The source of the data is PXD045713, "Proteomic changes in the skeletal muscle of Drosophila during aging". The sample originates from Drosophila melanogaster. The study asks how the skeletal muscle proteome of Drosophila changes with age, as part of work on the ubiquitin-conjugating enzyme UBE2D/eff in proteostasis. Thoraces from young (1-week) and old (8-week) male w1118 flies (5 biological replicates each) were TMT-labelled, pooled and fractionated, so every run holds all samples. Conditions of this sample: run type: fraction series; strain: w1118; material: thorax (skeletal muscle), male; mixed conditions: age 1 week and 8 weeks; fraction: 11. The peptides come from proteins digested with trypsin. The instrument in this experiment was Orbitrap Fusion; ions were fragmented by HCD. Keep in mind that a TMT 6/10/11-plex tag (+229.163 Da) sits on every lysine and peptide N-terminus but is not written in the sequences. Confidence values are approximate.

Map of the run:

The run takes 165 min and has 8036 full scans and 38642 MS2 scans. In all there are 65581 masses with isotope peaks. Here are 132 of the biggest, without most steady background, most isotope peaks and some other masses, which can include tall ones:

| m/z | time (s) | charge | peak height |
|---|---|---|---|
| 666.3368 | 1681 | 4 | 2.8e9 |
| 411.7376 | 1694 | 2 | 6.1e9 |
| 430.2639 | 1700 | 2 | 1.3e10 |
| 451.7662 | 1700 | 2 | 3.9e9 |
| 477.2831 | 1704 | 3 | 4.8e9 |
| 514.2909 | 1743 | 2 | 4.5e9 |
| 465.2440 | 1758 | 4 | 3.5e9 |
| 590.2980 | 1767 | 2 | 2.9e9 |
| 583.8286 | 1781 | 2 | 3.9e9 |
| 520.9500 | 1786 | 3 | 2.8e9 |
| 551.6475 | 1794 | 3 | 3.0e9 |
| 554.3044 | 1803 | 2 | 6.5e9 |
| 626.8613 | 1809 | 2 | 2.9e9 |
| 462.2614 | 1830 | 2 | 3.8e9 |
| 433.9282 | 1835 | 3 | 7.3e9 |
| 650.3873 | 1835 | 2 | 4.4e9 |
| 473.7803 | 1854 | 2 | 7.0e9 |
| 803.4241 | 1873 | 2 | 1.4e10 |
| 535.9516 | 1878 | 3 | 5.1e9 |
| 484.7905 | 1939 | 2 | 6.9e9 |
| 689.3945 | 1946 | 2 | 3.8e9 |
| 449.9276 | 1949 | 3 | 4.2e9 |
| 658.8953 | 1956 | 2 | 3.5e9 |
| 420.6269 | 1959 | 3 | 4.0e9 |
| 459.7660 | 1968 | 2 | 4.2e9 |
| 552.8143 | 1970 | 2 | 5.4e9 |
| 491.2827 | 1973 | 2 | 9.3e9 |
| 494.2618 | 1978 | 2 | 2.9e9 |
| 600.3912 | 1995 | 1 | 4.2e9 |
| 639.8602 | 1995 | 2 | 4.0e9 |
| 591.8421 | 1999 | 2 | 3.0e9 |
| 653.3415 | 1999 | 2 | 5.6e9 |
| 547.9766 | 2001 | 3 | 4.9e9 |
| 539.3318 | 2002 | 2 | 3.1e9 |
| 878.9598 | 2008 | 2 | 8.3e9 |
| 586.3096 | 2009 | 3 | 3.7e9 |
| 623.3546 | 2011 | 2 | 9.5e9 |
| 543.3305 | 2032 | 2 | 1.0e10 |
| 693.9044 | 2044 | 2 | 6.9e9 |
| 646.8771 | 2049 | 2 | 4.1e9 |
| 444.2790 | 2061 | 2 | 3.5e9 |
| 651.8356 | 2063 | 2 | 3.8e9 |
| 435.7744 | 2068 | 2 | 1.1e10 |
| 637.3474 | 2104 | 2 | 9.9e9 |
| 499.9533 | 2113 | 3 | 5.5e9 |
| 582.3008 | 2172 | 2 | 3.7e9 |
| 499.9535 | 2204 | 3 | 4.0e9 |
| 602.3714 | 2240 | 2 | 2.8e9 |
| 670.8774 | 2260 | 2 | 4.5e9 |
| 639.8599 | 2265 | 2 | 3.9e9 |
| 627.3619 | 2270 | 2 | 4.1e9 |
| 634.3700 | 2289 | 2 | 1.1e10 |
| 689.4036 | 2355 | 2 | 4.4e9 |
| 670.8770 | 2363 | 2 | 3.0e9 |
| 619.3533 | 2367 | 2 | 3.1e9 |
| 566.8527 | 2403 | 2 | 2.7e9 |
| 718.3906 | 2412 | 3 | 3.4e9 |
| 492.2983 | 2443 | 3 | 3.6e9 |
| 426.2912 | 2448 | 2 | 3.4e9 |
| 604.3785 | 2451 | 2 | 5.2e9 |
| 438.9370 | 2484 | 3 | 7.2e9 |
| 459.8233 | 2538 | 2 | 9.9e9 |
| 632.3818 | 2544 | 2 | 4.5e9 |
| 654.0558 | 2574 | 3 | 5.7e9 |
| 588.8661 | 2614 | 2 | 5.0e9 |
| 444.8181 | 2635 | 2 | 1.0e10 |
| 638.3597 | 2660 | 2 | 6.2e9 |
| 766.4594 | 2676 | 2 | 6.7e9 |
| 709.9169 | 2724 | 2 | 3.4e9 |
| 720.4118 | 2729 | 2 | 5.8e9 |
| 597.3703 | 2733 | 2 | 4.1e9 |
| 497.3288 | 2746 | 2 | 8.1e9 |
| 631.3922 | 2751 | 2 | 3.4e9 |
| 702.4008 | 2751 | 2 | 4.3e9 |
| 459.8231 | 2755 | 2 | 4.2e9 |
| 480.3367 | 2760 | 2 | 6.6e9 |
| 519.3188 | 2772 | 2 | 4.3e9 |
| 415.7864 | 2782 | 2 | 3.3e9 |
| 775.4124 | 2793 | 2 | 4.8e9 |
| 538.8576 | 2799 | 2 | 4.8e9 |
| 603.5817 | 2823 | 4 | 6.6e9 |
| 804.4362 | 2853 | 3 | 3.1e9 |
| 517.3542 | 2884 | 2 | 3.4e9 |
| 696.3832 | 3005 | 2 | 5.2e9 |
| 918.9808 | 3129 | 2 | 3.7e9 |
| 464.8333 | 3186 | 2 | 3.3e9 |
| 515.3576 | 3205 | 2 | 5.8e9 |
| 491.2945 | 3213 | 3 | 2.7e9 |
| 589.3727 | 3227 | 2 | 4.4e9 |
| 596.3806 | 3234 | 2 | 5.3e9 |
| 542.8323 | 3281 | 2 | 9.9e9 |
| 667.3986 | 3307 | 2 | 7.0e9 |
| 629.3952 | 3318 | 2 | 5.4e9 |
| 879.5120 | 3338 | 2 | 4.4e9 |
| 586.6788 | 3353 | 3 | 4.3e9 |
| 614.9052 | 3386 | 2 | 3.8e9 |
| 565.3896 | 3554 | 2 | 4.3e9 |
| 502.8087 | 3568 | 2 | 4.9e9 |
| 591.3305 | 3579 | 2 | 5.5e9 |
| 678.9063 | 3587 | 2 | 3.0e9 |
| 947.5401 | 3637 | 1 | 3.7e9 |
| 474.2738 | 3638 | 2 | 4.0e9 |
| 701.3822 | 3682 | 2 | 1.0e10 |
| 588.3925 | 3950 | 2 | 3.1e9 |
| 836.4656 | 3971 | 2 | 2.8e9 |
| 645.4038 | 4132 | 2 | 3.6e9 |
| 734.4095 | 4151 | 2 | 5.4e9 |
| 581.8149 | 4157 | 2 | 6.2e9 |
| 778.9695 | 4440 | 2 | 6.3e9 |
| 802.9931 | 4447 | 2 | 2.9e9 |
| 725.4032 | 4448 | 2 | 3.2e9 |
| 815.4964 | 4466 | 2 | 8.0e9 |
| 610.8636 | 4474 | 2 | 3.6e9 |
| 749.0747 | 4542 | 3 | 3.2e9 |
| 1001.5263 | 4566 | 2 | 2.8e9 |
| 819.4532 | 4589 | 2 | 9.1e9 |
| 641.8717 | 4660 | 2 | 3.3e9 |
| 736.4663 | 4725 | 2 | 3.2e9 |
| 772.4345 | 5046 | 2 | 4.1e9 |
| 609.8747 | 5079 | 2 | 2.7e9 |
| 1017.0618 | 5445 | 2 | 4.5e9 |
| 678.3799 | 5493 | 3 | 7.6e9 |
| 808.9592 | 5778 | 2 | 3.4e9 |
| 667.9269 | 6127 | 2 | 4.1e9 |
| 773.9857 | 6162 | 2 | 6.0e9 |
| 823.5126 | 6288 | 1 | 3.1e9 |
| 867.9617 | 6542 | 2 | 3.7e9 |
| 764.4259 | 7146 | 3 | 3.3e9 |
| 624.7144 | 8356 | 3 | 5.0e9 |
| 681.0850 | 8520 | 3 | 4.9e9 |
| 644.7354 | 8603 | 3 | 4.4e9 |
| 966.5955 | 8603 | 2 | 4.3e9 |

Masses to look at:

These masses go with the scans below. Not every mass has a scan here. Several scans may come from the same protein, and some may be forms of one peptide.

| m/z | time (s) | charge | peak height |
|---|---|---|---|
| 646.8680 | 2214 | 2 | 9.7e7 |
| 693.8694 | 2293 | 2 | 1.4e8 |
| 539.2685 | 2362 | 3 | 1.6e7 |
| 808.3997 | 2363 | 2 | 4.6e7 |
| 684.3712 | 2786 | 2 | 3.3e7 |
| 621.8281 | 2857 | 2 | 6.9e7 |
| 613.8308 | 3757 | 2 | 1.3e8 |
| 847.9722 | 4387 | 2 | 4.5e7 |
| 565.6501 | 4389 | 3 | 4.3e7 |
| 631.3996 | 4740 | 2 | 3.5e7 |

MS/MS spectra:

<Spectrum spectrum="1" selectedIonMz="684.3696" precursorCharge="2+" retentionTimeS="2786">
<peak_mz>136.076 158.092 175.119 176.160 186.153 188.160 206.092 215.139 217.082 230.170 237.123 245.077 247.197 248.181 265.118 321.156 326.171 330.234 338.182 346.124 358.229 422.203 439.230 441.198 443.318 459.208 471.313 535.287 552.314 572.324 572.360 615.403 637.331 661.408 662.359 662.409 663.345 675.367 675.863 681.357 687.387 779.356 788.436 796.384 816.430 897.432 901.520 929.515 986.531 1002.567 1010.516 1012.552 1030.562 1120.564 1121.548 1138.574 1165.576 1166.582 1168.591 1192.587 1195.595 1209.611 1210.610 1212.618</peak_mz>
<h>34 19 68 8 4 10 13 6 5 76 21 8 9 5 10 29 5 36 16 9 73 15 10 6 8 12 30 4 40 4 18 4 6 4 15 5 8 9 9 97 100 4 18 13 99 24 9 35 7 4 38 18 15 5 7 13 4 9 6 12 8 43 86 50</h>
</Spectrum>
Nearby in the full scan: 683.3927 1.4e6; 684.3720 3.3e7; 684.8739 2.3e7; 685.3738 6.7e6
Interpretation: QLTDELTYR [99%]
From: IP10160p (Dmel\CG7550, Q9VSD8)
Annotated peaks:
136.076,imm. Y
158.092,y1-NH3
175.119,y1
215.139,internal LT
217.082,internal TD
230.170,tag ion
237.123,internal TY-CO
245.077,internal DE
265.118,internal TY
321.156,y2-NH3
330.234,a1
338.182,y2
346.124,internal TDE
358.229,b1
422.203,y3-NH3
439.230,y3
443.318,a2
459.208,internal LTDE
471.313,b2
535.287,y4-NH3
552.314,y4
572.360,b3
663.345,y5-H2O
675.367,precursor-H2O(2+)
675.863,precursor-NH3(2+)
681.357,y5
687.387,b4
779.356,y6-NH3
788.436,a5
796.384,y6
816.430,b5
897.432,y7
901.520,a6
929.515,b6
1002.567,a7
1010.516,y8
1012.552,b7-H2O
1030.562,b7

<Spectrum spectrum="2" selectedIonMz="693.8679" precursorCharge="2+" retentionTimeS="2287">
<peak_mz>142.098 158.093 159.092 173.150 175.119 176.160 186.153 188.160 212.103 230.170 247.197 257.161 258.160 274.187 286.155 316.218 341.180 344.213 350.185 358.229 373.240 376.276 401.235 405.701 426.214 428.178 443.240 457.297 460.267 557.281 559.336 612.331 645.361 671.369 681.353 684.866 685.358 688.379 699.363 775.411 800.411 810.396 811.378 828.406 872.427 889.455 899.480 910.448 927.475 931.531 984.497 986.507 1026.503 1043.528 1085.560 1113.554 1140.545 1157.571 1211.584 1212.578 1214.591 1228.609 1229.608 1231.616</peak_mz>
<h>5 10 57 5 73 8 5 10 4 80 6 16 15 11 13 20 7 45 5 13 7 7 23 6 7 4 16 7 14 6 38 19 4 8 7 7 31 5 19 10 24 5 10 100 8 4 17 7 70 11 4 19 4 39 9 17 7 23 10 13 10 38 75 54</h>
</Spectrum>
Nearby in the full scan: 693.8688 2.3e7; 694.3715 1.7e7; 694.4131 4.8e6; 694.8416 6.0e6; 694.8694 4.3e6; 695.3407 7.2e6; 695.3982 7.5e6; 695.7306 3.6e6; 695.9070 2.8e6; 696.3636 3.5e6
Interpretation: NGPNSEVWVR [99%]
From: Unc-112-related protein (Fit1, Q9VZI3)
Annotated peaks:
158.093,y1-NH3
159.092,imm. W
175.119,y1
212.103,internal PN
230.170,tag ion
257.161,y2-NH3
258.160,internal VW-CO
274.187,y2
286.155,internal VW
316.218,a1
344.213,b1
373.240,a2
401.235,b2
428.178,internal PNSE
443.240,y3-NH3
460.267,y3
559.336,y4
612.331,b4
671.369,a5
681.353,b5-H2O
684.866,precursor-H2O(2+)
685.358,precursor-NH3(2+)
688.379,y5
699.363,b5
775.411,y6
800.411,a6
810.396,b6-H2O
811.378,b6-NH3
828.406,b6
872.427,y7-NH3
889.455,y7
899.480,a7
910.448,b7-NH3
927.475,b7
986.507,y8
1026.503,y9-NH3
1043.528,y9
1085.560,a8
1113.554,b8

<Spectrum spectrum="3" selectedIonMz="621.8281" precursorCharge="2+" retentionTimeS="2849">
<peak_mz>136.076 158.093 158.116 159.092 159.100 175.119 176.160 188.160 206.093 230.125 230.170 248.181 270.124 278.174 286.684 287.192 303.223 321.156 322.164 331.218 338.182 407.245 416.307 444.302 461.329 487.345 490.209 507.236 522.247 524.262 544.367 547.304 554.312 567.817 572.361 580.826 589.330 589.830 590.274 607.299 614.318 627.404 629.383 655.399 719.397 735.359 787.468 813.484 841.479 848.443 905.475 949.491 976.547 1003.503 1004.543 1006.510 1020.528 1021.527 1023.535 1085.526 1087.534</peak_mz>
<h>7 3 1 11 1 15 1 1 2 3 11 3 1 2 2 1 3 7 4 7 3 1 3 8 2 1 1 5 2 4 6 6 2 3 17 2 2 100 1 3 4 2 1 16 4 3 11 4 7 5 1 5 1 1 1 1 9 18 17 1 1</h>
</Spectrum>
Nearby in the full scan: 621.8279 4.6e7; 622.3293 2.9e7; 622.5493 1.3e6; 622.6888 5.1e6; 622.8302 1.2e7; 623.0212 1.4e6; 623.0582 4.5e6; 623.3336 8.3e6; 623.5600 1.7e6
Interpretation: TLQM(ox)WYR [99%]
From: Probable NADH dehydrogenase [ubiquinone] iron-sulfur protein 7, mitochondrial (ND-20, Q9VXK7)
Annotated peaks:
136.076,imm. Y
158.093,y1-NH3
159.092,imm. W
175.119,y1
230.170,tag ion
303.223,a1
321.156,y2-NH3
331.218,b1
338.182,y2
416.307,a2
444.302,b2
507.236,y3-NH3
524.262,y3
544.367,a3
572.361,b3
589.830,precursor-CH4SO(2+)
607.299,y4-CH4SO
655.399,b4-CH4SO
719.397,b4
735.359,y5-CH4SO
841.479,b5-CH4SO
848.443,y6-CH4SO
905.475,b5
1004.543,b6-CH4SO

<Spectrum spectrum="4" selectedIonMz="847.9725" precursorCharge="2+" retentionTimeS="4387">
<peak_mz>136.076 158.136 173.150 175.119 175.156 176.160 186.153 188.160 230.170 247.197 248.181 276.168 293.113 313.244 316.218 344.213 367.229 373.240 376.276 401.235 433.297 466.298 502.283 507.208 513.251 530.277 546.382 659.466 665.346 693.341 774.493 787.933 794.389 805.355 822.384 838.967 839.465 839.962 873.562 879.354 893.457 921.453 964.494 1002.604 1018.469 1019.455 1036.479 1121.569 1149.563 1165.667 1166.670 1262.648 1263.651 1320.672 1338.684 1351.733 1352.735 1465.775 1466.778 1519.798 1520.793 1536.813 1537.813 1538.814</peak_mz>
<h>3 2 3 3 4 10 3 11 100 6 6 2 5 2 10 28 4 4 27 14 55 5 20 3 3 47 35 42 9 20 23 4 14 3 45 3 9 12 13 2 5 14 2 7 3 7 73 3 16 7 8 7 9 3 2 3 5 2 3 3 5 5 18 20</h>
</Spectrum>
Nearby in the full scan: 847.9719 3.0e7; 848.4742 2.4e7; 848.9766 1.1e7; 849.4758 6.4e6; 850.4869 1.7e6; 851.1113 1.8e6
Interpretation: NGEYEVDILGK [99%]
From: RE37361p (Sardh, Q8IGS5)
Annotated peaks:
136.076,imm. Y
230.170,tag ion
293.113,internal EY
316.218,a1
344.213,b1
373.240,a2
376.276,y1
401.235,b2
433.297,y2
502.283,a3
507.208,internal YEVD
513.251,b3-NH3
530.277,b3
546.382,y3
659.466,y4
665.346,a4
693.341,b4
774.493,y5
794.389,a5
805.355,b5-NH3
822.384,b5
838.967,precursor-H2O(2+)
839.465,precursor-NH3(2+)
839.962,precursor-NH3(2+) M+1
873.562,y6
893.457,a6
921.453,b6
1002.604,y7
1018.469,b7-H2O
1019.455,b7-NH3
1036.479,b7
1121.569,a8
1149.563,b8
1165.667,y8
1166.670,y8 M+1
1262.648,b9
1263.651,b9 M+1
1351.733,y10
1352.735,y10 M+1

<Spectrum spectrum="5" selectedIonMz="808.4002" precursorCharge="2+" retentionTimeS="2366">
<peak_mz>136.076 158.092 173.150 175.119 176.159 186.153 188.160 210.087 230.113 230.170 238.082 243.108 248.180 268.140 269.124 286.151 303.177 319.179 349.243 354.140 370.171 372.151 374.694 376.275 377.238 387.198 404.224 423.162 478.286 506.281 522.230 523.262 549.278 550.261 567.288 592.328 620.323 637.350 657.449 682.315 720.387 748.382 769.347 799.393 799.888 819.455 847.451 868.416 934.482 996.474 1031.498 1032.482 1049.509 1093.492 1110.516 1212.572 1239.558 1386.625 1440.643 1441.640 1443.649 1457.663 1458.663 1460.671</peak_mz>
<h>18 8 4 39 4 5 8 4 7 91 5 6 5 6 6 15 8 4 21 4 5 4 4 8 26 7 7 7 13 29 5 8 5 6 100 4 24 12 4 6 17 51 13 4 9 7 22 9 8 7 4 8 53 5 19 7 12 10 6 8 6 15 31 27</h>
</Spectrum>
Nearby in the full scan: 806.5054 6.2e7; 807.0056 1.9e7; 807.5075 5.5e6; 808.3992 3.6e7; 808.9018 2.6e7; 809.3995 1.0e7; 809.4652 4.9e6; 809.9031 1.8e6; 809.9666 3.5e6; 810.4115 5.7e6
Interpretation: FENQVSDYTQR [99%]
From: phosphatidate phosphatase (Lpin, Q8SXP0)
Annotated peaks:
136.076,imm. Y
158.092,y1-NH3
175.119,y1
230.113,internal TQ
230.170,tag ion
243.108,internal NQ
286.151,y2-NH3
303.177,y2
349.243,a1
354.140,internal ENQ-H2O
372.151,internal ENQ
377.238,b1
387.198,y3-NH3
404.224,y3
478.286,a2
506.281,b2
549.278,y4-H2O
550.261,y4-NH3
567.288,y4
592.328,a3
620.323,b3
682.315,y5
720.387,a4
748.382,b4
769.347,y6
799.393,precursor-H2O(2+)
799.888,precursor-NH3(2+)
819.455,a5
847.451,b5
868.416,y7
934.482,b6
996.474,y8
1031.498,b7-H2O
1032.482,b7-NH3
1049.509,b7
1093.492,y9-NH3
1110.516,y9
1212.572,b8
1239.558,y10

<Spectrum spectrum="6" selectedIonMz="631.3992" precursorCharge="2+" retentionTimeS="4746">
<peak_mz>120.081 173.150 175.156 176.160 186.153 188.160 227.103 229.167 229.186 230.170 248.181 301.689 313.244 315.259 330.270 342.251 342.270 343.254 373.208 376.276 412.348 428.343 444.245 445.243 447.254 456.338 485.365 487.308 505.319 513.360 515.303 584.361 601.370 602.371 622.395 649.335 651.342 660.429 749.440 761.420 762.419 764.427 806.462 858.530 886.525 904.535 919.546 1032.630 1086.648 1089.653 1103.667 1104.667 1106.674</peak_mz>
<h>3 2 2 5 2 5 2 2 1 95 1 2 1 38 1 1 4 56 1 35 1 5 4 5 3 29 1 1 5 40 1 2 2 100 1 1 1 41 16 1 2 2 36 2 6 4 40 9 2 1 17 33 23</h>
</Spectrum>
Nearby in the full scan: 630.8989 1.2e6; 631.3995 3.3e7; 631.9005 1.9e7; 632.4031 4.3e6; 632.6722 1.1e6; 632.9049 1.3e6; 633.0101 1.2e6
Interpretation: ILGFPEK [99%]
From: ATP-binding cassette sub-family B member 6 (Hmt-1, Q9VF20)
Annotated peaks:
120.081,imm. F
227.103,internal PE
230.170,tag ion
315.259,a1
343.254,b1
376.276,y1
428.343,a2
456.338,b2
485.365,a3
487.308,y2-H2O
505.319,y2
513.360,b3
584.361,y3-H2O
602.371,y3
622.395,precursor-H2O(2+)
660.429,b4
749.440,y4
806.462,y5
858.530,a6
886.525,b6
919.546,y6

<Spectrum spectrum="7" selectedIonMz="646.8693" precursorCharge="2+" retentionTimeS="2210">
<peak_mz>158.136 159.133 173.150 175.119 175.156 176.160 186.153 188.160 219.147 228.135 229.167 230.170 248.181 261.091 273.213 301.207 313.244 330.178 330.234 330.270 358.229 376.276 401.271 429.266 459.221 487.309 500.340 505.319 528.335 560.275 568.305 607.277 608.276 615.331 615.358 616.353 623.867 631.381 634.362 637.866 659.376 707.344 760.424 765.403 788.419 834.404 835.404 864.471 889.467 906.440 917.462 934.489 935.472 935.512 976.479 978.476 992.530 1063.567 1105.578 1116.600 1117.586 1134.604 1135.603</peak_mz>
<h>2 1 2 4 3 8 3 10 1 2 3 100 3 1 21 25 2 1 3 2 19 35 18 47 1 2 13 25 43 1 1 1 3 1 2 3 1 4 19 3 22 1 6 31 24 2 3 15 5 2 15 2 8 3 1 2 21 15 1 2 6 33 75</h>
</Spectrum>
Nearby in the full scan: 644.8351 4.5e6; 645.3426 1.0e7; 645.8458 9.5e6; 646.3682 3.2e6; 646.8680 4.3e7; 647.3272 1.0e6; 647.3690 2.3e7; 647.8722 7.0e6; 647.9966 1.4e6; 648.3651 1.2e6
Interpretation: AGAVMEEK [99%]
From: RE37361p (Sardh, Q8IGS5)
Annotated peaks:
228.135,internal GAV
230.170,tag ion
261.091,internal ME
273.213,a1
301.207,b1
330.234,a2
358.229,b2
376.276,y1
401.271,a3
429.266,b3
487.309,y2-H2O
500.340,a4
505.319,y2
528.335,b4
616.353,y3-H2O
631.381,a5
634.362,y3
637.866,precursor-H2O(2+)
659.376,b5
760.424,a6
765.403,y4
788.419,b6
864.471,y5
889.467,a7
917.462,b7
935.512,y6
992.530,y7

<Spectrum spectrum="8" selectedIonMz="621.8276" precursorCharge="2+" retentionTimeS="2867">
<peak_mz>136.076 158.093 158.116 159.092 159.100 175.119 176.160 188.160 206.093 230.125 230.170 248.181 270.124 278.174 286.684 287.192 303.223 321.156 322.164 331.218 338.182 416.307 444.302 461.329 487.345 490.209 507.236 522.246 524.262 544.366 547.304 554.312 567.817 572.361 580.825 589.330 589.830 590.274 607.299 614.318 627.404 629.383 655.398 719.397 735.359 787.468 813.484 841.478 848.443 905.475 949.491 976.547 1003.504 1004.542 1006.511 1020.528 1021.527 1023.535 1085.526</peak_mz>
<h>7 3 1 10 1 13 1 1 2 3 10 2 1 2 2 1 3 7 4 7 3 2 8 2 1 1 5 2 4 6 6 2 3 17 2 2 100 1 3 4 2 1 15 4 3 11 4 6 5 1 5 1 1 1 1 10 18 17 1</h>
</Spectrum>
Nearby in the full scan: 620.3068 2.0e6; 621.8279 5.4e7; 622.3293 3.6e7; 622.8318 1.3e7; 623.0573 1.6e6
The same precursor as scan 3 and at about the same time. The peaks in common include that scan's b1, b2, b3, b4, b5, y1, y2 and y3.
Interpretation: TLQM(ox)WYR [99%]
From: Probable NADH dehydrogenase [ubiquinone] iron-sulfur protein 7, mitochondrial (ND-20, Q9VXK7)
Annotated peaks:
136.076,imm. Y
158.093,y1-NH3
159.092,imm. W
175.119,y1
230.170,tag ion
303.223,a1
321.156,y2-NH3
331.218,b1
338.182,y2
416.307,a2
444.302,b2
507.236,y3-NH3
524.262,y3
544.366,a3
572.361,b3
589.830,precursor-CH4SO(2+)
607.299,y4-CH4SO
655.398,b4-CH4SO
719.397,b4
735.359,y5-CH4SO
841.478,b5-CH4SO
848.443,y6-CH4SO
905.475,b5
1004.542,b6-CH4SO

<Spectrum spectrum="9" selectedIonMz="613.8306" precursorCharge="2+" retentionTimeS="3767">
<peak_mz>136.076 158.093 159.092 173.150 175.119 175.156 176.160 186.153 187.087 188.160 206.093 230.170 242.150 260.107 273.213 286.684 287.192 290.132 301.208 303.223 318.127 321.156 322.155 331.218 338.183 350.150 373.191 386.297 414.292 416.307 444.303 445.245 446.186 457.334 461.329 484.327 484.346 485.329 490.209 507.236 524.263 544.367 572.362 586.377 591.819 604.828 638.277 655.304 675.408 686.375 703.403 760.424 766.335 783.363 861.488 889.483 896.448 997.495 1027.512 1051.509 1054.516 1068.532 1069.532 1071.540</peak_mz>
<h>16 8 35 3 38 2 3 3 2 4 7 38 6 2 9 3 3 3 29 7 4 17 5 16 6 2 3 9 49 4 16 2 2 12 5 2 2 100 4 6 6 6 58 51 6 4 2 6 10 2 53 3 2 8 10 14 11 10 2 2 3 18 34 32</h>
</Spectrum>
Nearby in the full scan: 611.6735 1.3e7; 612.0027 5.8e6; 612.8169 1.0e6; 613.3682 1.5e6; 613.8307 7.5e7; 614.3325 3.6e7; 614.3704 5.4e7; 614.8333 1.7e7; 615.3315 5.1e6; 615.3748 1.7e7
Against scan 8, this peptide measures about 15.99 Da lighter. Shared peaks include that scan's b1, b2, b3, y1, y2 and y3. Shifted by that mass: that scan's b4 to 703.403, b5 to 889.483.
Interpretation: TLQMWYR [99%]
From: Probable NADH dehydrogenase [ubiquinone] iron-sulfur protein 7, mitochondrial (ND-20, Q9VXK7)
Annotated peaks:
136.076,imm. Y
158.093,y1-NH3
159.092,imm. W
175.119,y1
230.170,tag ion
242.150,internal LQ
260.107,internal QM
290.132,internal MW-CO
303.223,a1
318.127,internal MW
321.156,y2-NH3
322.155,internal WY-CO
331.218,b1
338.183,y2
350.150,internal WY
373.191,internal LQM
416.307,a2
444.303,b2
446.186,internal QMW
507.236,y3-NH3
524.263,y3
544.367,a3
572.362,b3
604.828,precursor-H2O(2+)
638.277,y4-NH3
655.304,y4
675.408,a4
686.375,b4-NH3
703.403,b4
766.335,y5-NH3
783.363,y5
861.488,a5
889.483,b5
896.448,y6

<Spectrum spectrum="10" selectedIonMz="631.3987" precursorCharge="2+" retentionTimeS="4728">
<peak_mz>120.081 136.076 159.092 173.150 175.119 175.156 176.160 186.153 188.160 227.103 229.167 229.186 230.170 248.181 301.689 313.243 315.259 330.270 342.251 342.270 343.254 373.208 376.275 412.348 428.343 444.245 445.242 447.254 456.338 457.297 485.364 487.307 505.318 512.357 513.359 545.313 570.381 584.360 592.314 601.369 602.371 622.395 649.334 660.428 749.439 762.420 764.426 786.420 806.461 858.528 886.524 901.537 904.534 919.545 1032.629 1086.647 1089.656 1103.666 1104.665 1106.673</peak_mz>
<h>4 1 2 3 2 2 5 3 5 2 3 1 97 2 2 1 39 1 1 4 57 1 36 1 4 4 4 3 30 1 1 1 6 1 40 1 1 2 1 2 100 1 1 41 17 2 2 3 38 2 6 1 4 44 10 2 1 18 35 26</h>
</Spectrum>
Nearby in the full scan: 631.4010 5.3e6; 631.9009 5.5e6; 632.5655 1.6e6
The same precursor as scan 6 and at about the same time. The peaks in common include scan 6's b4, b6, y1, y2, y3, y4, y5 and y6.
Interpretation: ILGFPEK [99%]
From: ATP-binding cassette sub-family B member 6 (Hmt-1, Q9VF20)
Annotated peaks:
120.081,imm. F
227.103,internal PE
230.170,tag ion
315.259,a1
343.254,b1
376.275,y1
428.343,a2
456.338,b2
485.364,a3
487.307,y2-H2O
505.318,y2
513.359,b3
584.360,y3-H2O
602.371,y3
622.395,precursor-H2O(2+)
660.428,b4
749.439,y4
806.461,y5
858.528,a6
886.524,b6
901.537,y6-H2O
919.545,y6

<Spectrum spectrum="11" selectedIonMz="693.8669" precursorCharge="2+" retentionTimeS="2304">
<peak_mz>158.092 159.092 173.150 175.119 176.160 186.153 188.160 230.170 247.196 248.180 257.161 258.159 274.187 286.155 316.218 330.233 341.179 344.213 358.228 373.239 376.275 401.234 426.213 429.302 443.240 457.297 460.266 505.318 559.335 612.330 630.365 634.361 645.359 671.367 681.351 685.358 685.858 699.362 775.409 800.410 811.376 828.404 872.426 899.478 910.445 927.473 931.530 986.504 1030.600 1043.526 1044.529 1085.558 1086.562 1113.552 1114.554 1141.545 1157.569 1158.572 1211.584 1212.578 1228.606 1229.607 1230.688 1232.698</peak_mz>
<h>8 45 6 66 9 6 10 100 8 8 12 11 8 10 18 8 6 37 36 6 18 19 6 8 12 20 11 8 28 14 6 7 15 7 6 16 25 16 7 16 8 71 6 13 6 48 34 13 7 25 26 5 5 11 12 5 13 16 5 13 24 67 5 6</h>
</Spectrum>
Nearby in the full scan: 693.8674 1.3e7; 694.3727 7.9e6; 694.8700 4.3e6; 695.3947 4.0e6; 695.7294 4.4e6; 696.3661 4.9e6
The same precursor as scan 2 and at about the same time. Recurring here: scan 2's b8, y1, y2, y3, y4, y6, y8 and y9.
Interpretation: NGPNSEVWVR [99%]
From: Unc-112-related protein (Fit1, Q9VZI3)
Annotated peaks:
158.092,y1-NH3
159.092,imm. W
175.119,y1
230.170,tag ion
257.161,y2-NH3
258.159,internal VW-CO
274.187,y2
286.155,internal VW
316.218,a1
344.213,b1
373.239,a2
401.234,b2
443.240,y3-NH3
460.266,y3
559.335,y4
612.330,b4
671.367,a5
681.351,b5-H2O
685.358,precursor-NH3(2+)
685.858,precursor-NH3(2+) M+1
699.362,b5
775.409,y6
800.410,a6
811.376,b6-NH3
828.404,b6
872.426,y7-NH3
899.478,a7
910.445,b7-NH3
927.473,b7
986.504,y8
1043.526,y9
1044.529,y9 M+1
1085.558,a8
1086.562,a8 M+1
1113.552,b8
1114.554,b8 M+1

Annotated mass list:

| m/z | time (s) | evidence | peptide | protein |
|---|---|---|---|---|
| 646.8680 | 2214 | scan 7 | AGAVMEEK | Sardh |
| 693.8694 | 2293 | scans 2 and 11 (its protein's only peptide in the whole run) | NGPNSEVWVR | Fit1 (rests on one peptide) |
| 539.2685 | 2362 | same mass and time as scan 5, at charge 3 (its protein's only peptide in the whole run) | FENQVSDYTQR | Lpin (rests on one peptide) |
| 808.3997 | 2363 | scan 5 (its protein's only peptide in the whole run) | FENQVSDYTQR | Lpin (rests on one peptide) |
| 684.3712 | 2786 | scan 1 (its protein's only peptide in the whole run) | QLTDELTYR | IP10160p (Q9VSD8) (rests on one peptide) |
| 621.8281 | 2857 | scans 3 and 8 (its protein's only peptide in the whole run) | TLQM(ox)WYR | ND-20 (rests on one peptide) |
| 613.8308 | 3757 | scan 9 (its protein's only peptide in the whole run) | TLQMWYR | ND-20 (rests on one peptide) |
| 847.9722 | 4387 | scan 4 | NGEYEVDILGK | Sardh |
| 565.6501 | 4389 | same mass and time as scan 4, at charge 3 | NGEYEVDILGK | Sardh |
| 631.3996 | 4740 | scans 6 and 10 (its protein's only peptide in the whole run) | ILGFPEK | Hmt-1 (rests on one peptide) |

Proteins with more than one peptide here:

- Scans 4 and 7: 2 peptides of RE37361p (Sardh, Q8IGS5). These scans cover residues 475-482 and 866-876 of its 907 residues.